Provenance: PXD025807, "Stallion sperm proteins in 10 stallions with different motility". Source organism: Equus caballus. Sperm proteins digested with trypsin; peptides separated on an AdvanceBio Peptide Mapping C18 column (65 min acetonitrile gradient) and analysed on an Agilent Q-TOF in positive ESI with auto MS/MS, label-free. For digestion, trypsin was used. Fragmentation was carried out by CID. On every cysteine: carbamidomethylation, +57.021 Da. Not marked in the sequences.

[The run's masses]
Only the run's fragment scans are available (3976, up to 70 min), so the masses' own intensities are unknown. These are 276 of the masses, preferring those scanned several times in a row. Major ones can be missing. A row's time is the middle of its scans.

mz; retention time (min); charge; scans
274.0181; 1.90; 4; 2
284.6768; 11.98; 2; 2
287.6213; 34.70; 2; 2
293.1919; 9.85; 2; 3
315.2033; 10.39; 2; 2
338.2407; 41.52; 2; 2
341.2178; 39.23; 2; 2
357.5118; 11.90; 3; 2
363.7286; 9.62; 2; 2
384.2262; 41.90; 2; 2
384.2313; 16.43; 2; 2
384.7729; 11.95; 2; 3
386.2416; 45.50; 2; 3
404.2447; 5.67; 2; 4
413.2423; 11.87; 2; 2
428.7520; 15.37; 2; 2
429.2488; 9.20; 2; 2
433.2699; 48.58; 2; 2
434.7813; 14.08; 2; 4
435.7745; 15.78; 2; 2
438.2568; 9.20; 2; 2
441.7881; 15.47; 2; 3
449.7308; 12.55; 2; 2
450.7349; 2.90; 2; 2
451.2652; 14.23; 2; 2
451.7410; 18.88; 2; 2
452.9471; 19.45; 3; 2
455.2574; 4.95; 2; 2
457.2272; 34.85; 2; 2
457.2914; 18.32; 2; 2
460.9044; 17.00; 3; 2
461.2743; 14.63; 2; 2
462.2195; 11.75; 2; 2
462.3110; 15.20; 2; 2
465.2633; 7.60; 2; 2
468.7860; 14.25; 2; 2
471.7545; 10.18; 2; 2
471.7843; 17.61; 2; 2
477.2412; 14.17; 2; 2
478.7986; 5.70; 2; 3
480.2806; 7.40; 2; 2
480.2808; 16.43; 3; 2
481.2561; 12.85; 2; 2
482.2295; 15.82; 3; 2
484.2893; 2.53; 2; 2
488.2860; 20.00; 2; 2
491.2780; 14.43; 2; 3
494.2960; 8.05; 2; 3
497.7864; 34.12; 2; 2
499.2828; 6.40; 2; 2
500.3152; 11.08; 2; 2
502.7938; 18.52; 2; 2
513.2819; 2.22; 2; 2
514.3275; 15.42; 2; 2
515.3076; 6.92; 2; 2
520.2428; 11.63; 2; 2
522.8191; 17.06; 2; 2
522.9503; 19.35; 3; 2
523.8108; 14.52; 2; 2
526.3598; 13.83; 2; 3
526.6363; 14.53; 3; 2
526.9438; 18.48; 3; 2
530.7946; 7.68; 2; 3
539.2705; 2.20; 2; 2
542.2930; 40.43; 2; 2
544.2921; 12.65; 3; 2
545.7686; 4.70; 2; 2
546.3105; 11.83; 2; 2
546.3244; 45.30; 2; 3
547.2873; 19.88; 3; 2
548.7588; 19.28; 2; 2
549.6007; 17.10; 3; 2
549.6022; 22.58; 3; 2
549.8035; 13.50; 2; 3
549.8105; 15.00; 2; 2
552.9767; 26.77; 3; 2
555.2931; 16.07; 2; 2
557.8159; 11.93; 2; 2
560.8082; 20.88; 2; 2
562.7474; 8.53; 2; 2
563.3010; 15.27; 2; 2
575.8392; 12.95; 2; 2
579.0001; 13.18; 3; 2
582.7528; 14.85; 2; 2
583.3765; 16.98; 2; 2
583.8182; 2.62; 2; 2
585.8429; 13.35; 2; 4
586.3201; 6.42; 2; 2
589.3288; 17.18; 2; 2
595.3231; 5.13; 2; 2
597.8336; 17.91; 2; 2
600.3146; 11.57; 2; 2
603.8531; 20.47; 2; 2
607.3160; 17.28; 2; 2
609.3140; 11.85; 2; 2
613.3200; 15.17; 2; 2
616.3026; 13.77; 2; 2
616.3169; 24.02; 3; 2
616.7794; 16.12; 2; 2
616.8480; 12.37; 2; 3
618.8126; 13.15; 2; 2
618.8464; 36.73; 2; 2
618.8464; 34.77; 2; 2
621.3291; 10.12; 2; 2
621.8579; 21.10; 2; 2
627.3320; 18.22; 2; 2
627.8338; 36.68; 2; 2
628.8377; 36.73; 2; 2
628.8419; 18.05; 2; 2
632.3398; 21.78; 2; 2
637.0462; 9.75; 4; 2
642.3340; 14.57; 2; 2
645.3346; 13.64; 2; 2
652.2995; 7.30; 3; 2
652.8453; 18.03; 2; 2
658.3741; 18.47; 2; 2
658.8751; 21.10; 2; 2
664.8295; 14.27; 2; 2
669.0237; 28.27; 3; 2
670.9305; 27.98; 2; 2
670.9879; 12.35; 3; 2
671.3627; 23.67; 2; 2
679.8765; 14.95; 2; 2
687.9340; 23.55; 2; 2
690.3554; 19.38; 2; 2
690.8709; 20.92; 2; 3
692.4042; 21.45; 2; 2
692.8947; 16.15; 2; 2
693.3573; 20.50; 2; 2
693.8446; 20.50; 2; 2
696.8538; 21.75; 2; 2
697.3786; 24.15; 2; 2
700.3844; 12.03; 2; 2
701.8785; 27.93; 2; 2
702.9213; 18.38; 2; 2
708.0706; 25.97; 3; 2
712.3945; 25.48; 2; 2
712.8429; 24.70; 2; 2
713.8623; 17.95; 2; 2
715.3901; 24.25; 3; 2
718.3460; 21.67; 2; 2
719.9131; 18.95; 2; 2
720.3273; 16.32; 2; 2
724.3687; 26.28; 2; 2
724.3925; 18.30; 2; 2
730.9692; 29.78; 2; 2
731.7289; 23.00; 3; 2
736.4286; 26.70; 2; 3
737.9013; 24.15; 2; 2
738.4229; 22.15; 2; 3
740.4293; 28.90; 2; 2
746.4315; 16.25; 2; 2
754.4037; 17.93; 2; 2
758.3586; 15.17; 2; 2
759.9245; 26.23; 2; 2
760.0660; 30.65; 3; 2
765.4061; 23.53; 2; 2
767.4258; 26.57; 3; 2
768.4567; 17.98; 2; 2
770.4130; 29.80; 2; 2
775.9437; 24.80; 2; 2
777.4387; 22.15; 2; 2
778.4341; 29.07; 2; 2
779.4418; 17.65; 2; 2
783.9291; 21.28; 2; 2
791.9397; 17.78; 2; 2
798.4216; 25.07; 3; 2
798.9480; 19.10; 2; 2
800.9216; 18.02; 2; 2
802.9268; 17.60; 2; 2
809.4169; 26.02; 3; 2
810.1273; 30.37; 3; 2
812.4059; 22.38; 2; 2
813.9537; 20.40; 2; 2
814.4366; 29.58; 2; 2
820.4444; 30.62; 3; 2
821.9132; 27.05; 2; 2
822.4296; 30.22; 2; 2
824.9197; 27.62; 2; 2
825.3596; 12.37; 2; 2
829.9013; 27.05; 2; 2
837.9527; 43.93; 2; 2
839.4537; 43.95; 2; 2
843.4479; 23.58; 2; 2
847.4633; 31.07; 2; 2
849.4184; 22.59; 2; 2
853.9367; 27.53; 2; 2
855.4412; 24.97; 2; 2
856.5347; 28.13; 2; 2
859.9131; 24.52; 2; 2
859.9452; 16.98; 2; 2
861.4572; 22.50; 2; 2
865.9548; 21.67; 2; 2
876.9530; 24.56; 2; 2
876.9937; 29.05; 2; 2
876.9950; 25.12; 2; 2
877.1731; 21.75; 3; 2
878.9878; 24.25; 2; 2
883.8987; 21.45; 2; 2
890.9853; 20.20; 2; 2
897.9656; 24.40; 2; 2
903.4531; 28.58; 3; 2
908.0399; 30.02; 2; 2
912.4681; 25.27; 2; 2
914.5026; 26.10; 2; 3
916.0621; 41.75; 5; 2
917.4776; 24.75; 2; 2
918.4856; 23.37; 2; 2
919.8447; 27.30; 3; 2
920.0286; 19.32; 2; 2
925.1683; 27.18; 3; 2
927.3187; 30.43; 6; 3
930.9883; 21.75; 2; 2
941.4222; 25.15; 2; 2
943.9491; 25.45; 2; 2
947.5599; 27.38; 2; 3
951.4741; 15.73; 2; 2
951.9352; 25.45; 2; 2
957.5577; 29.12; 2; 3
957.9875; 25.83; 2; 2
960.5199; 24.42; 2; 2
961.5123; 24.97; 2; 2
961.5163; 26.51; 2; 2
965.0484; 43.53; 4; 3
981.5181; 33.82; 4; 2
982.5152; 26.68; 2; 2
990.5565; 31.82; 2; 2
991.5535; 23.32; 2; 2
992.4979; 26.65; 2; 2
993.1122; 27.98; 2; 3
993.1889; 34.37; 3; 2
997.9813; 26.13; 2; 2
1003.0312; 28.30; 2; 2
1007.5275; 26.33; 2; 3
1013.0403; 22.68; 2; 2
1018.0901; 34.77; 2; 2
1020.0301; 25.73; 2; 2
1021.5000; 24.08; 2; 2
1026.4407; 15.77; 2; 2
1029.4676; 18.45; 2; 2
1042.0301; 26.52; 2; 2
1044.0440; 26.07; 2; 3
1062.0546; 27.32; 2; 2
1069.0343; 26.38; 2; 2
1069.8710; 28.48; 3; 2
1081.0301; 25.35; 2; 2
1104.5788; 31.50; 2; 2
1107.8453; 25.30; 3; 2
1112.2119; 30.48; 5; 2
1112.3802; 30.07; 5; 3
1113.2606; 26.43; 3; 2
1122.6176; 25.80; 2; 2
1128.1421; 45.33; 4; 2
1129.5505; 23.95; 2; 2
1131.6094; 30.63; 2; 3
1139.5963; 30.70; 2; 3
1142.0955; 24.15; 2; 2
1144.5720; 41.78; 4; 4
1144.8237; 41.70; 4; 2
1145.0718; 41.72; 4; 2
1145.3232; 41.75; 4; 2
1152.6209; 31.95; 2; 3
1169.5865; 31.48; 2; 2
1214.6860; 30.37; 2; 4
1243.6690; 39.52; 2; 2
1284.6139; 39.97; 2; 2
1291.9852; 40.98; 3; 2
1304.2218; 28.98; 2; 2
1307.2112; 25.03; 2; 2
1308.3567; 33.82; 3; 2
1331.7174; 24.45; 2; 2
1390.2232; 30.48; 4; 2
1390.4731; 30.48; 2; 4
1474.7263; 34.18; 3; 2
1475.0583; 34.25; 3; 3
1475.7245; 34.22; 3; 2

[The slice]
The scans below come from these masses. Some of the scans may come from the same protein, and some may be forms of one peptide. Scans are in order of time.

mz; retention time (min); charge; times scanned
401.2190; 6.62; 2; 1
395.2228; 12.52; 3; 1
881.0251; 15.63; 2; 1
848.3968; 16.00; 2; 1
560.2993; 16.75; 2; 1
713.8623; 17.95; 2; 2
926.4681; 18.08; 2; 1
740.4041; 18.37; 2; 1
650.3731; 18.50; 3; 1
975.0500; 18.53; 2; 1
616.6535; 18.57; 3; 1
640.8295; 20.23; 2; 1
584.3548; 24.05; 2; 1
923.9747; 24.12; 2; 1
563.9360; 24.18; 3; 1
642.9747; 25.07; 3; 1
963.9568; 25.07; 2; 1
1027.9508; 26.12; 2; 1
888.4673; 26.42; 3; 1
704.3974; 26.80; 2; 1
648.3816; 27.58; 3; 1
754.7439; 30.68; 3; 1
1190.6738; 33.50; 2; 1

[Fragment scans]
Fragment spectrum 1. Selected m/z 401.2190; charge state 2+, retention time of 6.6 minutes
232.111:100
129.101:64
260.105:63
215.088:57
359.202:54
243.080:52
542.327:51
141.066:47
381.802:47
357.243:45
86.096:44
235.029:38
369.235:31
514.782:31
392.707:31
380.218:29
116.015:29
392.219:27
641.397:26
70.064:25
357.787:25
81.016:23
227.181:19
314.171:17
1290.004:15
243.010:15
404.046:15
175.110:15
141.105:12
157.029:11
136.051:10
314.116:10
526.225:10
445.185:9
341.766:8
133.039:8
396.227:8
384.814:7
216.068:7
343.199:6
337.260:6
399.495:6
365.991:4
Fragment assignments:
a2: 232.111
y1-H2O: 129.101
b2: 260.105
y5: 542.327
y3: 357.243
L/I immonium: 86.096
prec-NH3^2+: 392.707
y6: 641.397
P immonium: 70.064
b4: 445.185
Hits:
1) CVANPIK, probability 85%
2) none of these, probability 15%
From: Isoaspartyl peptidase/L-asparaginase (ASRGL1, F6R089)

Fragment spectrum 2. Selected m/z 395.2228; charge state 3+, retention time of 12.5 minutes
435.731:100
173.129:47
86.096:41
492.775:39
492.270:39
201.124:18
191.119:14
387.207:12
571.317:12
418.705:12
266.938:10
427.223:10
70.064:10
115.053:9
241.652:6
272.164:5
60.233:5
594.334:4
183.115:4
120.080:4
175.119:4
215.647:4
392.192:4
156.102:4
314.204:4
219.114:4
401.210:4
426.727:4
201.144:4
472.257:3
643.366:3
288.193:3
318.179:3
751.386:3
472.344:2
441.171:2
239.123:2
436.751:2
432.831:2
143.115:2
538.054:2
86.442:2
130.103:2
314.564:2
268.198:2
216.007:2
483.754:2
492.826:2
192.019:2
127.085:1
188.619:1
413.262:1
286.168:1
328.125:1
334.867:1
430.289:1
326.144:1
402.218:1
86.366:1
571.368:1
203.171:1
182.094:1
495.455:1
Fragment assignments:
y7^2+: 435.731
a2: 173.129
L/I immonium: 86.096
y8^2+ 13C: 492.775
y8^2+: 492.270
b2: 201.124
y6^2+: 387.207
y7-NH3^2+: 427.223
P immonium: 70.064
b2-H2O: 183.115
y1: 175.119
y3^2+: 215.647
b3: 314.204
y7-H2O^2+: 426.727
int PNND: 441.171
y8-NH3^2+: 483.754
y3-NH3: 413.262
y3: 430.289
int PNN: 326.144
Hits:
1) SLIPNNDVRR, probability 98%
From: LRRC37A/B like protein 1 C-terminal domain-containing protein (LOC100063851, A0A9L0T5T2)

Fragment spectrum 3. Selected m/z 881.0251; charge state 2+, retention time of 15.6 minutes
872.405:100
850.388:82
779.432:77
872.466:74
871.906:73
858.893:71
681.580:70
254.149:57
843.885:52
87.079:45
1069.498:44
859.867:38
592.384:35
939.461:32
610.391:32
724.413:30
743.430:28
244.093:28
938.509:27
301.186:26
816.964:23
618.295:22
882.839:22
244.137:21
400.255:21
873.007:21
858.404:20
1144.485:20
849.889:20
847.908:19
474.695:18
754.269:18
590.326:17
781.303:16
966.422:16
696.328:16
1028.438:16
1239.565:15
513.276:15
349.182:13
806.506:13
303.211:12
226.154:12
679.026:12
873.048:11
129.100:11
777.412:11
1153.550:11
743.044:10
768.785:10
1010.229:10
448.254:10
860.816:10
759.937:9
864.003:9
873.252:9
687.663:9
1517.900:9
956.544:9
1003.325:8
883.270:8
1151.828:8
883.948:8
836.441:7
Fragment assignments:
y6: 610.391
b8-NH3: 938.509
y3: 301.186
y4: 400.255
b4: 513.276
y8: 806.506
y2-H2O: 226.154
Hits:
1) LRNESNLKPVPIVGPK, probability 90%
From: Saccharopine dehydrogenase-like oxidoreductase (SCCPDH, F6VHF2)

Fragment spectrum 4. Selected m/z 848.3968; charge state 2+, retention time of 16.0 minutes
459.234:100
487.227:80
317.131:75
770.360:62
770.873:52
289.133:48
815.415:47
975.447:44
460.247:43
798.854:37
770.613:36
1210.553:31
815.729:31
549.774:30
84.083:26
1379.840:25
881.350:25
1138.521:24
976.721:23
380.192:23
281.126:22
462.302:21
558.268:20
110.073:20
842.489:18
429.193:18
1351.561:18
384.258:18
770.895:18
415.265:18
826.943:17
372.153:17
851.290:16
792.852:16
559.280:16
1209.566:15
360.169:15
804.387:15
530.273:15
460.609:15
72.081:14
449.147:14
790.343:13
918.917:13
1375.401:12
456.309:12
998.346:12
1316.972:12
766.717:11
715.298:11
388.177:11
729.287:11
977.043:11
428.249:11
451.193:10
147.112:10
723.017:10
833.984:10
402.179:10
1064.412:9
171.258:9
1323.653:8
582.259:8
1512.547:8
Fragment assignments:
y4-NH3: 459.234
b5: 487.227
b3: 317.131
y13^2+: 770.360
a3: 289.133
y7: 815.415
y8: 975.447
y14^2+: 798.854
b8: 881.350
y9: 1138.521
b6: 558.268
y10: 1209.566
a6: 530.273
V immonium: 72.081
y14-NH3^2+: 790.343
y1: 147.112
int CGIA: 402.179
Hits:
1) VGCGIAYCPNQESLK, probability 99%
From: Cysteine rich secretory protein 2 (CRISP2, F7DBP4)

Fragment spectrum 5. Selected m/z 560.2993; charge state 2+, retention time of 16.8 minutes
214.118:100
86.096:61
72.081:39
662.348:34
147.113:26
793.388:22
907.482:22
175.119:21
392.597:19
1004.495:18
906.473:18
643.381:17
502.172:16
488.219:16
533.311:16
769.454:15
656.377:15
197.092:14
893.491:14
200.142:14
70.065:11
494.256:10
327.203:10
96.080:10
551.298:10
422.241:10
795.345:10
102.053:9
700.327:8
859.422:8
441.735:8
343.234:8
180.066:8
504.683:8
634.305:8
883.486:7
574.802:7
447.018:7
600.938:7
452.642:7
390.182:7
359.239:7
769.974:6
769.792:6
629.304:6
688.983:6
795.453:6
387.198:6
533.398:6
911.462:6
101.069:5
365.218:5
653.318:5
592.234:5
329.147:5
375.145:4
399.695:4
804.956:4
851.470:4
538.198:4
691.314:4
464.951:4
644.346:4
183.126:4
Fragment assignments:
b2: 214.118
L/I immonium: 86.096
V immonium: 72.081
y6: 662.348
y7: 793.388
y1: 175.119
y8: 906.473
int NIME: 488.219
b2-NH3: 197.092
b3: 327.203
y3: 359.239
Hits:
1) VNIMESSAIR, probability 90%
From: Serine/threonine-protein phosphatase with EF-hands (PPEF1, A0A9L0S9S7)

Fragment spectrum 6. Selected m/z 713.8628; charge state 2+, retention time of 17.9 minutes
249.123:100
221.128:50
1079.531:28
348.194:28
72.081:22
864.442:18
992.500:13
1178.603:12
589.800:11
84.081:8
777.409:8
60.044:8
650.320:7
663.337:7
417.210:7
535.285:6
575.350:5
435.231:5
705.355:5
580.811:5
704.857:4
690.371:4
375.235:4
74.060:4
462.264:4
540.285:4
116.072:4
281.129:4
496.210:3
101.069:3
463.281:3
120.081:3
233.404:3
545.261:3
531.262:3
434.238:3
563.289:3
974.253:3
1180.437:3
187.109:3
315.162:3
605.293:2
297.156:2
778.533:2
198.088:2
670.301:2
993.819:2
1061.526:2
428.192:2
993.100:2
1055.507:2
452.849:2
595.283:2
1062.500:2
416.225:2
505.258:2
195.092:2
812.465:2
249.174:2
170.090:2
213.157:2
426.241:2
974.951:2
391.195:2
Fragment assignments:
b2: 249.123
a2: 221.128
y10: 1079.531
b3: 348.194
V immonium: 72.081
y8: 864.442
y9: 992.500
y11: 1178.603
y11^2+: 589.800
y7: 777.409
S immonium: 60.044
b6: 650.320
y12^2+: 663.337
b4-H2O: 417.210
a5: 535.285
y5: 575.350
b4: 435.231
prec-NH3^2+: 705.355
prec-H2O^2+: 704.857
y6: 690.371
y3: 375.235
a1: 74.060
y4: 462.264
F immonium: 120.081
y10-H2O^2+: 531.262
b5: 563.289
int VS: 187.109
y10-H2O: 1061.526
y10-NH3: 1062.500
Hits:
1) TFVSQSSDLSSLR, probability 99%
From: Sperm acrosome associated 9 (SPACA9, A0A5F5Q2M0)

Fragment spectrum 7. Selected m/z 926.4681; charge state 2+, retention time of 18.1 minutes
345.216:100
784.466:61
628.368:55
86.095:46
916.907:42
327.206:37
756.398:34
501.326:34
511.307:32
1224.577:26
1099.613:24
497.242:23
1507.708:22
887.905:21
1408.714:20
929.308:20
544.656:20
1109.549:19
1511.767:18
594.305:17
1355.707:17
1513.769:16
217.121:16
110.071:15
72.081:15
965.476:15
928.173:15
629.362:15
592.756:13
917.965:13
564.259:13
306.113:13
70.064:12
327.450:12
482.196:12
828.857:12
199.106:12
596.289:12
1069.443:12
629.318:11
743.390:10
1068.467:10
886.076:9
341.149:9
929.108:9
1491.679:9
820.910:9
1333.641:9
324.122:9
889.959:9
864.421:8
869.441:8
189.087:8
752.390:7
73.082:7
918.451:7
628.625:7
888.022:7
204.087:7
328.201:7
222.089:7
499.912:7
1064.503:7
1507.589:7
Fragment assignments:
y3: 345.216
y6: 628.368
y3-H2O: 327.206
b10: 1224.577
b4: 497.242
b13: 1507.708
b9: 1109.549
b5: 594.305
y12: 1355.707
V immonium: 72.081
prec-NH3^2+: 917.965
P immonium: 70.064
y7: 743.390
int NPE: 341.149
Hits:
1) RNPEPWETVDPSVPTK, probability 90%
From: Chromosome 1 C15orf48 homolog (A0A9R1SP88)

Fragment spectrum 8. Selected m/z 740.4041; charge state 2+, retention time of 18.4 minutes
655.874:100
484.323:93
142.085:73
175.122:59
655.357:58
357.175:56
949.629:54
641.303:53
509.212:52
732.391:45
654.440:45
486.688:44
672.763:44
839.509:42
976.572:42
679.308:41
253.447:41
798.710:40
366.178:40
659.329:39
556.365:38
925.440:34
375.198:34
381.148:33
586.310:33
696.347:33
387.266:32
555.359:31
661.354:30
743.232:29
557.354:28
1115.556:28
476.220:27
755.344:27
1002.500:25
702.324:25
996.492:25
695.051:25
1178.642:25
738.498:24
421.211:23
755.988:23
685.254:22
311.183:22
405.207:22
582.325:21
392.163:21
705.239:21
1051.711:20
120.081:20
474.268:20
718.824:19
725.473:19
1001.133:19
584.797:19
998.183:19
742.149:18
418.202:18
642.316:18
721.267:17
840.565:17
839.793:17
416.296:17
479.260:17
Fragment assignments:
y4: 484.323
y1: 175.122
y12^2+: 655.357
b6: 641.303
y6: 654.440
y8: 839.509
y9: 976.572
b9: 925.440
b4: 375.198
int EHN: 381.148
y3: 387.266
y5: 555.359
b7: 755.344
b10: 996.492
F immonium: 120.081
y7: 725.473
Hits:
1) VAFGEHNAVAPLVR, probability 99%
From: Outer dynein arm-docking complex subunit 2 (ODAD2, F6UYH7)

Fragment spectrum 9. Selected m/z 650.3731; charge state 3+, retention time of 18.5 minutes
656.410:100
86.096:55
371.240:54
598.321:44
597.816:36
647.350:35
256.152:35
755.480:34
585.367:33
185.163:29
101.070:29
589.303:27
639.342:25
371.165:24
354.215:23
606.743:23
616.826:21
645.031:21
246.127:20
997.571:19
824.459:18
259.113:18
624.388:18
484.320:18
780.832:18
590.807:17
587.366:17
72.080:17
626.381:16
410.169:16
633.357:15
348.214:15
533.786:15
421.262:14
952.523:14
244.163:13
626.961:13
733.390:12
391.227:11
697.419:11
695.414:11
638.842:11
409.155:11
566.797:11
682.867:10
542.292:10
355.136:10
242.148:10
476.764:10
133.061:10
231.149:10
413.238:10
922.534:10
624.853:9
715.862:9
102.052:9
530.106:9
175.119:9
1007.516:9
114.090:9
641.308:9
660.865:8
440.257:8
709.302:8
Fragment assignments:
y6: 656.410
L/I immonium: 86.096
y3: 371.240
b11^2+ 13C: 598.321
b11^2+: 597.816
b12^2+: 647.350
b5^2+: 256.152
y7: 755.480
y5: 585.367
Q immonium: 101.070
b11-NH3^2+: 589.303
int QNQ: 371.165
y3-NH3: 354.215
y9: 997.571
b8: 824.459
b6: 624.388
y4: 484.320
V immonium: 72.080
b7^2+: 348.214
b10^2+: 533.786
b9: 952.523
b14^2+: 733.390
b7: 695.414
b12-NH3^2+: 638.842
b13^2+: 682.867
b9^2+: 476.764
y1: 175.119
b4: 440.257
Hits:
1) RPSVALAEQNQVATLPVR, probability 98%
From: Heat shock protein beta-9 (HSPB9, A0A9L0TKD9)

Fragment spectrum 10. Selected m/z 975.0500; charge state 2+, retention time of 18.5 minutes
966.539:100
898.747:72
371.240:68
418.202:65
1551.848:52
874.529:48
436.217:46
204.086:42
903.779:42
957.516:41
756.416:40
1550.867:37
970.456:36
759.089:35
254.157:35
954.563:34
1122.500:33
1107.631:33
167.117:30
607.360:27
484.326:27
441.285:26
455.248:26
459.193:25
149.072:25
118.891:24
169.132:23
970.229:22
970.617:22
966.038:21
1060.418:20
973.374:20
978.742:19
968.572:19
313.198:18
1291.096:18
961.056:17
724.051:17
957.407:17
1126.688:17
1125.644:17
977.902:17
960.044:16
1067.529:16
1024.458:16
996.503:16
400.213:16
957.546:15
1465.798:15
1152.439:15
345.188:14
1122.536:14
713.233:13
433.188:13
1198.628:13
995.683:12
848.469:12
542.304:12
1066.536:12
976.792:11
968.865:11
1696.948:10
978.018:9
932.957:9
Fragment assignments:
prec-NH3^2+: 966.539
y3: 371.240
b2: 254.157
y10-H2O: 1107.631
b6-NH3: 607.360
y4: 484.326
prec-H2O^2+: 966.038
a3: 313.198
y10: 1125.644
b14: 1465.798
y16^2+: 848.469
Hits:
1) RPSVALAEQNQVATLPVR, probability 60%
2) none of these, probability 40%
From: Heat shock protein beta-9 (HSPB9, A0A9L0TKD9), if the peptide is right

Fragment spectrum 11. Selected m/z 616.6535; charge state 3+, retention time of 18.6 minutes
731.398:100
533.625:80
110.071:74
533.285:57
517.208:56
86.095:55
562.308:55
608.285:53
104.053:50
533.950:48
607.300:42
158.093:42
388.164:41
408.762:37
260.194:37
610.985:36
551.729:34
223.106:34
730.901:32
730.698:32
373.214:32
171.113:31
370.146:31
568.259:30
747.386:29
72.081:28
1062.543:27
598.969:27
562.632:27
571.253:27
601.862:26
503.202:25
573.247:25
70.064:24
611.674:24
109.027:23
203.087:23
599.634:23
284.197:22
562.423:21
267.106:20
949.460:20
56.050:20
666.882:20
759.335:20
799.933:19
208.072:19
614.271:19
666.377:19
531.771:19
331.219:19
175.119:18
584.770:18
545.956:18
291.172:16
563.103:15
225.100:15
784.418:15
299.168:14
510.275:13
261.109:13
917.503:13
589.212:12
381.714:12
Fragment assignments:
H immonium: 110.071
b4: 517.208
L/I immonium: 86.095
M immonium: 104.053
y1-NH3: 158.093
b3: 388.164
y7^2+: 408.762
prec-NH3^3+: 610.985
a2: 223.106
y13^2+: 730.901
b3-H2O: 370.146
V immonium: 72.081
y11^2+: 601.862
y12^2+ 13C: 666.882
b6: 759.335
y12^2+: 666.377
y2: 331.219
y1: 175.119
Hits:
1) YSHEEIAMATVTALRR, probability 90%
From: Fructose-bisphosphate aldolase (ALDOA, A0A3Q2L254)

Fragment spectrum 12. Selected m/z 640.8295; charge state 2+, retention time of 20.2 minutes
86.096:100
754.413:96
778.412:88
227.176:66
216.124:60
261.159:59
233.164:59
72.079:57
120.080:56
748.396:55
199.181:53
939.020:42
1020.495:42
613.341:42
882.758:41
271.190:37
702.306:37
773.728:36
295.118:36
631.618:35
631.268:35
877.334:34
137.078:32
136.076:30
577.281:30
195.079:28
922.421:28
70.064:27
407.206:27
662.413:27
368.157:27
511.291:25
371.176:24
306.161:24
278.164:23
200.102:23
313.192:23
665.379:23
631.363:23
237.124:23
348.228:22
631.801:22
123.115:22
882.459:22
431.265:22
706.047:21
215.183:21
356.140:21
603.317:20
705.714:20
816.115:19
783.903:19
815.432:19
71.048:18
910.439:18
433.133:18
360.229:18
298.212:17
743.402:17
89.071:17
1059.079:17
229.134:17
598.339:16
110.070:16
Fragment assignments:
L/I immonium: 86.096
b2: 261.159
a2: 233.164
V immonium: 72.079
F immonium: 120.080
b9: 1020.495
b4: 431.265
b3: 360.229
Hits:
1) LFVALQGCMNK, probability 90%
From: Very long-chain specific acyl-CoA dehydrogenase, mitochondrial (ACADVL, A0A3Q2H2J1)

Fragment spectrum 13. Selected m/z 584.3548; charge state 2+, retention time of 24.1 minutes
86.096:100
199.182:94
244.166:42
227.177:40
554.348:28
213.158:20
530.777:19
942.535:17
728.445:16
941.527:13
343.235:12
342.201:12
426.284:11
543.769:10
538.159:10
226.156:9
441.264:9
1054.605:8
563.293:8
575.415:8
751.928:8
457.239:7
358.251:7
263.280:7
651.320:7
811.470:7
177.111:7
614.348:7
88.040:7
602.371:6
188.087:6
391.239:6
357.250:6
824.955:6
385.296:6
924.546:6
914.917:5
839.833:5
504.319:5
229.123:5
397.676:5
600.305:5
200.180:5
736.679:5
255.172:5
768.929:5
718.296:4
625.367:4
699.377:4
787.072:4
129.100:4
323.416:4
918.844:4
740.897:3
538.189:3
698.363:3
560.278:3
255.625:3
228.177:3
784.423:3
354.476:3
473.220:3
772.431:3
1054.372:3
Fragment assignments:
L/I immonium: 86.096
a2: 199.182
y2: 244.166
b2: 227.177
b5: 554.348
int VL: 213.158
y8: 941.527
b3: 342.201
y2-H2O: 226.156
b4: 441.264
y9: 1054.605
b7: 811.470
y5: 614.348
D immonium: 88.040
y3: 357.250
b8: 924.546
Hits:
1) ILDVLEQIPK, probability 99%
From: NADH dehydrogenase [ubiquinone] 1 alpha subcomplex subunit 5 (K9KEN6)

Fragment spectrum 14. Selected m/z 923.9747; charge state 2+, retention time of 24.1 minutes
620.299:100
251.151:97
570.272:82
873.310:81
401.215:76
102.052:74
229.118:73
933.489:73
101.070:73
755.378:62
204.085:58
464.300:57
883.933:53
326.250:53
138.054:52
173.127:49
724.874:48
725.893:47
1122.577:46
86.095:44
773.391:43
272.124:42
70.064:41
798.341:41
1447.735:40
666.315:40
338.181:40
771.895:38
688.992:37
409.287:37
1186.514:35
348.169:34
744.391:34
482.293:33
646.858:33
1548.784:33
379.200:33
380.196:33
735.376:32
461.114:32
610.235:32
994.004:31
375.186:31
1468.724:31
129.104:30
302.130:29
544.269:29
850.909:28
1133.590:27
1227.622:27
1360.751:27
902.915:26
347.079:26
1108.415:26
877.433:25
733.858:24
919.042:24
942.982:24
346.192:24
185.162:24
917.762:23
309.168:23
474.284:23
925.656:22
Fragment assignments:
b6: 620.299
y10-H2O: 1122.577
L/I immonium: 86.095
b3: 272.124
y13: 1447.735
b16^2+: 850.909
y11: 1227.622
Hits:
1) AAEKGYSVGDLLHEVMK, probability 90%
From: A-kinase anchoring protein 4 (AKAP4, F6Y5Z4)

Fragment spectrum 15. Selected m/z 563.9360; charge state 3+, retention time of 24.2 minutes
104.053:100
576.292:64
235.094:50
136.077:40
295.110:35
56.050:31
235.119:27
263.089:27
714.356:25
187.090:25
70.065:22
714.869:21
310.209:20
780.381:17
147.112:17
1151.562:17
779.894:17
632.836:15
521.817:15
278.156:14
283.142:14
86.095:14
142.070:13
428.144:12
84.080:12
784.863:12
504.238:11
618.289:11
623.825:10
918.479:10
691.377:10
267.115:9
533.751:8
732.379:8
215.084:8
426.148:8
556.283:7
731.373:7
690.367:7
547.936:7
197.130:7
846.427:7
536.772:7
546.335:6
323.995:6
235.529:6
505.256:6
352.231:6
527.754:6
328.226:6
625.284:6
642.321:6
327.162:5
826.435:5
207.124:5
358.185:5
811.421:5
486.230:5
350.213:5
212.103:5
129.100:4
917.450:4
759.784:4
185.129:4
Fragment assignments:
M immonium: 104.053
y9^2+: 576.292
a2: 235.094
Y immonium: 136.077
int MY: 295.110
int PH: 235.119
b2: 263.089
y11^2+: 714.356
P immonium: 70.065
y1: 147.112
y9: 1151.562
y12^2+: 779.894
y10^2+: 632.836
y2: 278.156
L/I immonium: 86.095
K-NH3 immonium: 84.080
y5: 618.289
y10-H2O^2+: 623.825
int MY-CO: 267.115
b3: 426.148
y6: 731.373
y8^2+: 527.754
int PH-CO: 207.124
y4-H2O: 486.230
int NP: 212.103
y7: 917.450
Hits:
1) MMYIPHWINPEMK, probability 99%
From: SPATA31-like domain-containing protein (A0A5F5PL06)

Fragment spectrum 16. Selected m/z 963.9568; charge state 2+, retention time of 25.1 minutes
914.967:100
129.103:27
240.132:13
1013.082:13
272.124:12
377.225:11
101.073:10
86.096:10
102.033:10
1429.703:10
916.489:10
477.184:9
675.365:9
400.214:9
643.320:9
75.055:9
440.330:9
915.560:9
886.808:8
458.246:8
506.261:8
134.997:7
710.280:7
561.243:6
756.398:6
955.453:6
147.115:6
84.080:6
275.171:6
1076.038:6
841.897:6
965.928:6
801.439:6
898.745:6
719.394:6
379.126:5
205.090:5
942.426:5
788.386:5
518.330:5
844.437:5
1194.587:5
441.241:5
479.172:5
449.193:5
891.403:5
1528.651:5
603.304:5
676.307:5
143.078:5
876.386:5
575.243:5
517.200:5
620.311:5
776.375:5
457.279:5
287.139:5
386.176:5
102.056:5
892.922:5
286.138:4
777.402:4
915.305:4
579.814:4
Fragment assignments:
prec-H3PO4^2+: 914.967
y1-H2O: 129.103
b3: 272.124
y3: 377.225
L/I immonium: 86.096
y13-H3PO4: 1429.703
b4: 400.214
y5: 643.320
y4: 506.261
y6: 756.398
prec-NH3^2+: 955.453
y1: 147.115
K-NH3 immonium: 84.080
b16-H3PO4^2+: 841.897
b8-H3PO4: 788.386
b6: 620.311
E immonium: 102.056
y15^2+: 892.922
int GDL: 286.138
Hits:
1) AAEKGYS(ph)VGDLLHEVMK, probability 90%
From: A-kinase anchoring protein 4 (AKAP4, F6Y5Z4)

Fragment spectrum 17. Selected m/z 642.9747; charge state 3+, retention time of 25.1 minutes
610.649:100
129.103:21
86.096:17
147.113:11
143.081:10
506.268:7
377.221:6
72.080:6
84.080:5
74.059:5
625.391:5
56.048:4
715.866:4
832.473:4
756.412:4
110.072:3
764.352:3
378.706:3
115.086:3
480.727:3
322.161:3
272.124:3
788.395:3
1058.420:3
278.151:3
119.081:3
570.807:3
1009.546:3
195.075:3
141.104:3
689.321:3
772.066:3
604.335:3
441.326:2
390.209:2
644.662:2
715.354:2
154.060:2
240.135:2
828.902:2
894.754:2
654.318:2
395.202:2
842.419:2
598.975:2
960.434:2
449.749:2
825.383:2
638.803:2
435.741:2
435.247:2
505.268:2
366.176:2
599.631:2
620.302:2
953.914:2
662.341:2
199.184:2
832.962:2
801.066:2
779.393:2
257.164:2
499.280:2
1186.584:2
Same neutral mass as scan 16, at another charge and at about the same time. Shared peaks include that scan's b3, b6, y1, y3, y4 and y6.
Fragment assignments:
y1-H2O: 129.103
L/I immonium: 86.096
y1: 147.113
b2: 143.081
y4: 506.268
y3: 377.221
V immonium: 72.080
K-NH3 immonium: 84.080
y1^2+: 74.059
y6: 756.412
H immonium: 110.072
y13^2+: 764.352
y6^2+: 378.706
a2: 115.086
b10-H3PO4^2+: 480.727
y5^2+: 322.161
b3: 272.124
b8-H3PO4: 788.395
b10: 1058.420
y2: 278.151
y10^2+: 570.807
b7-H3PO4: 689.321
y13-H3PO4^2+: 715.354
b10-H3PO4: 960.434
b15^2+: 825.383
y7^2+: 435.247
int HEV: 366.176
b6: 620.302
b13-H3PO4^2+: 662.341
Hits:
1) AAEKGYS(ph)VGDLLHEVMK, probability 99%
From: A-kinase anchoring protein 4 (AKAP4, F6Y5Z4)

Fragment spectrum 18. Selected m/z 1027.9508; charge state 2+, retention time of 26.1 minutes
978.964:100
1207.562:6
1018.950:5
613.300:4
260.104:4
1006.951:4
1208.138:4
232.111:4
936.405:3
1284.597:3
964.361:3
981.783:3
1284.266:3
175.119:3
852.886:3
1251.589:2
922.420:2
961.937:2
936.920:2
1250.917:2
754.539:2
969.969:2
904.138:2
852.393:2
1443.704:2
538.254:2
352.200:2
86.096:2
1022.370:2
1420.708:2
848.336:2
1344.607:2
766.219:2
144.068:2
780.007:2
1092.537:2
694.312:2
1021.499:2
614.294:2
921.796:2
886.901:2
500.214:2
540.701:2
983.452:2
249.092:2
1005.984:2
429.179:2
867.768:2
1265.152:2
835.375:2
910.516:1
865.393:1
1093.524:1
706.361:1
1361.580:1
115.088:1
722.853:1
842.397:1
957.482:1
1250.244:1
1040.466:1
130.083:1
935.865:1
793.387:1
Fragment assignments: none made
Hits: not identified

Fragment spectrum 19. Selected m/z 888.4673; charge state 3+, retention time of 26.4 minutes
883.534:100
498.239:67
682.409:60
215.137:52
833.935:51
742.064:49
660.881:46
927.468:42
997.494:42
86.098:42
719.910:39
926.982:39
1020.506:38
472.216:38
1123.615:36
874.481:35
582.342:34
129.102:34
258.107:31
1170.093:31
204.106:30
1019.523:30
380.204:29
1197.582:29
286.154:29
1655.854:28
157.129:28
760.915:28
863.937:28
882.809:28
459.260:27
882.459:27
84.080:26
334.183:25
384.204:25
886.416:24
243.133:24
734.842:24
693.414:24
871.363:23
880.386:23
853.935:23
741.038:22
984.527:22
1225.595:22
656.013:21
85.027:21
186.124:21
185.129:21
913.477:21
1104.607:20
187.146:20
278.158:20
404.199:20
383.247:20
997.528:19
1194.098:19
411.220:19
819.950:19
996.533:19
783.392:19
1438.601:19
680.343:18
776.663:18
Fragment assignments:
y4: 498.239
b15^2+: 833.935
b12-NH3^2+: 660.881
y17^2+: 927.468
y9: 997.494
L/I immonium: 86.098
b17^2+: 926.982
b10: 1123.615
b5: 582.342
y1-H2O: 129.102
int AAD: 258.107
y11: 1197.582
prec-H2O^3+: 882.459
K-NH3 immonium: 84.080
int FHV: 384.204
b2: 185.129
y2: 278.158
y6-H2O: 680.343
Hits:
1) LALFHVEQGKTLEEAADISLGYMK, probability 90%
From: Isoaspartyl peptidase/L-asparaginase (ASRGL1, F6R089)

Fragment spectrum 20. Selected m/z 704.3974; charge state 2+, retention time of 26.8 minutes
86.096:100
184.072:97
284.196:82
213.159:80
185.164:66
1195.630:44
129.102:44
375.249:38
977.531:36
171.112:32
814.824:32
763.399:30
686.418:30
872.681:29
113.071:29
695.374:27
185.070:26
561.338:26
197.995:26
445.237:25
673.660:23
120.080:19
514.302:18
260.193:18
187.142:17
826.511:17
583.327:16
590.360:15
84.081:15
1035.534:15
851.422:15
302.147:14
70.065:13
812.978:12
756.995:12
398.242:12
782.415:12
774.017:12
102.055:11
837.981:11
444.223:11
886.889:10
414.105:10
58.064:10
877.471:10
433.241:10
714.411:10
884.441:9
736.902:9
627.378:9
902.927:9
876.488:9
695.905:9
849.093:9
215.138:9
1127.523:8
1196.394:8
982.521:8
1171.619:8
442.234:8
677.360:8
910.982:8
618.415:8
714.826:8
Fragment assignments:
L/I immonium: 86.096
b3: 284.196
b2: 213.159
a2: 185.164
y11: 1195.630
y1-H2O: 129.102
y9: 977.531
y7: 763.399
y5: 561.338
F immonium: 120.080
b5-H2O: 514.302
K-NH3 immonium: 84.081
P immonium: 70.065
int AFTL: 433.241
b7-H2O: 714.411
b6-H2O: 627.378
y8: 876.488
Hits:
1) IVAFTLSDPGLFK, probability 99%
From: Aspartate aminotransferase, cytoplasmic (GOT1, P08906)

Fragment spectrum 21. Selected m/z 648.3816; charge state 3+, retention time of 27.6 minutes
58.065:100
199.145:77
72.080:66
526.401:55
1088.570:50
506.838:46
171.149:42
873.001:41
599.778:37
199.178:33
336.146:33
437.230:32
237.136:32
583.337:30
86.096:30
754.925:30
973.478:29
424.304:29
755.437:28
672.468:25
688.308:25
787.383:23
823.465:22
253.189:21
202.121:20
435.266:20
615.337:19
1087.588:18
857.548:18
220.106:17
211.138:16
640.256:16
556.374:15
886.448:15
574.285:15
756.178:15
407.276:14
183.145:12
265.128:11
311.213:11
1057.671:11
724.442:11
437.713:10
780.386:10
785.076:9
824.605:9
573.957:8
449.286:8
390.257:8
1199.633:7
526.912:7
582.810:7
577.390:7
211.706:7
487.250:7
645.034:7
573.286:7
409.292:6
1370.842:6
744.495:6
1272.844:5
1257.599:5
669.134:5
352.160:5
Fragment assignments:
b2: 199.145
V immonium: 72.080
a2: 171.149
y15^2+: 873.001
y5-NH3^2+: 336.146
L/I immonium: 86.096
y13^2+: 754.925
y8: 973.478
y5: 688.308
y6: 787.383
y14^2+: 823.465
b4: 435.266
b8: 857.548
y7: 886.448
a4: 407.276
b10: 1057.671
y10: 1199.633
y8^2+: 487.250
y4: 573.286
b13: 1370.842
int VDH: 352.160
Hits:
1) VVVHPLVLLSVVDHFNR, probability 99%
From: 26S proteasome non-ATPase regulatory subunit 7 (PSMD7, A0A9L0RGE7)

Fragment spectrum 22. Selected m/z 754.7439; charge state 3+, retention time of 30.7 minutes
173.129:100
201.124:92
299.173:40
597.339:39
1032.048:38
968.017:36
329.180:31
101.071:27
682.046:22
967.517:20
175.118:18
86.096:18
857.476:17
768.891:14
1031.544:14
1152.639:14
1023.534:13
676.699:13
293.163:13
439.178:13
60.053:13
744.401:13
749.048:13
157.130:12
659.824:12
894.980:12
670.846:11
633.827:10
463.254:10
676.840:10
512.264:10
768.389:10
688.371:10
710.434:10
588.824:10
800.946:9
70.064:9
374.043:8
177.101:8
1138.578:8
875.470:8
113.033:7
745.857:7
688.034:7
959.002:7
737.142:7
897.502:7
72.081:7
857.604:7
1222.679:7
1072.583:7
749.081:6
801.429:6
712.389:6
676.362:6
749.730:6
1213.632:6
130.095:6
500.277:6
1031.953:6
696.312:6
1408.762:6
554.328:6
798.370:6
Fragment assignments: none made
Hits: no reliable match

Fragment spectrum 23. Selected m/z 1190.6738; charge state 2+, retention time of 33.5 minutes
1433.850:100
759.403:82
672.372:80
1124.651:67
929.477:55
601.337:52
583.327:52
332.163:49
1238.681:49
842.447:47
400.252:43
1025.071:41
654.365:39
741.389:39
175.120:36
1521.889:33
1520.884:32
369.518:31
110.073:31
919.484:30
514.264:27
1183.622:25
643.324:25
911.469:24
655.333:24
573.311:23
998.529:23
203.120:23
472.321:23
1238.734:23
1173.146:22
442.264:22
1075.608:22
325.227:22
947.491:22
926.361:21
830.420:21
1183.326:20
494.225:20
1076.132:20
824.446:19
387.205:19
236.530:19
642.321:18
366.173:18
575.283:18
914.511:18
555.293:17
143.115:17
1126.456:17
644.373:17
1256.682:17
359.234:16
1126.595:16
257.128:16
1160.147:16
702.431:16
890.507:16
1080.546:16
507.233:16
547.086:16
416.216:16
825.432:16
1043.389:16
Fragment assignments:
y13: 1433.850
b8: 759.403
b7: 672.372
y10: 1124.651
b10-H2O: 929.477
b6: 601.337
b6-H2O: 583.327
b3: 332.163
b13-H2O: 1238.681
b9-H2O: 842.447
b7-H2O: 654.365
b8-H2O: 741.389
y1: 175.120
y14 13C: 1521.889
y14: 1520.884
a10: 919.484
a2: 203.120
y4: 472.321
y21^2+: 1075.608
b10: 947.491
y8: 914.511
b13: 1256.682
y3: 359.234
y6: 702.431
y17^2+: 890.507
Hits:
1) MVTVGIASTSPVLPLPDVMLLAR, probability 99%
From: Golgi associated RAB2B interactor family member 3 (GARIN3, A0A9L0SY79)

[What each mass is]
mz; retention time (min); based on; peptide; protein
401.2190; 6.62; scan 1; CVANPIK; ASRGL1
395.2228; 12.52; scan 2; SLIPNNDVRR; LRRC37A/B like protein 1 C-terminal domain-containing protein (A0A9L0T5T2)
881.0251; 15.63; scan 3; LRNESNLKPVPIVGPK; SCCPDH
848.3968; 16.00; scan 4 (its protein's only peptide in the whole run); VGCGIAYCPNQESLK; CRISP2 (rests on one peptide)
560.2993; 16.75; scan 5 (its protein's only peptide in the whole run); VNIMESSAIR; PPEF1 (rests on one peptide)
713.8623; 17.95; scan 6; TFVSQSSDLSSLR; SPACA9
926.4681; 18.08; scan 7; RNPEPWETVDPSVPTK; Chromosome 1 C15orf48 homolog (A0A9R1SP88)
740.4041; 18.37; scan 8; VAFGEHNAVAPLVR; ODAD2
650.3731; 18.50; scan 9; RPSVALAEQNQVATLPVR; HSPB9
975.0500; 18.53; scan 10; RPSVALAEQNQVATLPVR (uncertain); HSPB9, if the peptide is right
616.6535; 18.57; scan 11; YSHEEIAMATVTALRR; ALDOA
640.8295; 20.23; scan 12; LFVALQGCMNK; ACADVL
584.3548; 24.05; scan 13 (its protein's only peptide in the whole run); ILDVLEQIPK; NADH dehydrogenase [ubiquinone] 1 alpha subcomplex subunit 5 (K9KEN6) (rests on one peptide)
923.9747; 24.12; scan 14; AAEKGYSVGDLLHEVMK; AKAP4
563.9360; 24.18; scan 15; MMYIPHWINPEMK; SPATA31-like domain-containing protein (A0A5F5PL06)
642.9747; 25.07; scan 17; AAEKGYS(ph)VGDLLHEVMK; AKAP4
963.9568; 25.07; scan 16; AAEKGYS(ph)VGDLLHEVMK; AKAP4
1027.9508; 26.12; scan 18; unassigned; -
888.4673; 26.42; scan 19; LALFHVEQGKTLEEAADISLGYMK; ASRGL1
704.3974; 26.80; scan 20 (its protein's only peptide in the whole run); IVAFTLSDPGLFK; GOT1 (rests on one peptide)
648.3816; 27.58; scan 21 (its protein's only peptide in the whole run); VVVHPLVLLSVVDHFNR; PSMD7 (rests on one peptide)
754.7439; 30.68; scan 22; unassigned; -
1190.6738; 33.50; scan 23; MVTVGIASTSPVLPLPDVMLLAR; GARIN3

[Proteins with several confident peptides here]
- Scans 1 and 19: 2 peptides of Isoaspartyl peptidase/L-asparaginase (ASRGL1, F6R089). These scans cover residues 97-103 and 233-256 of its 308 residues.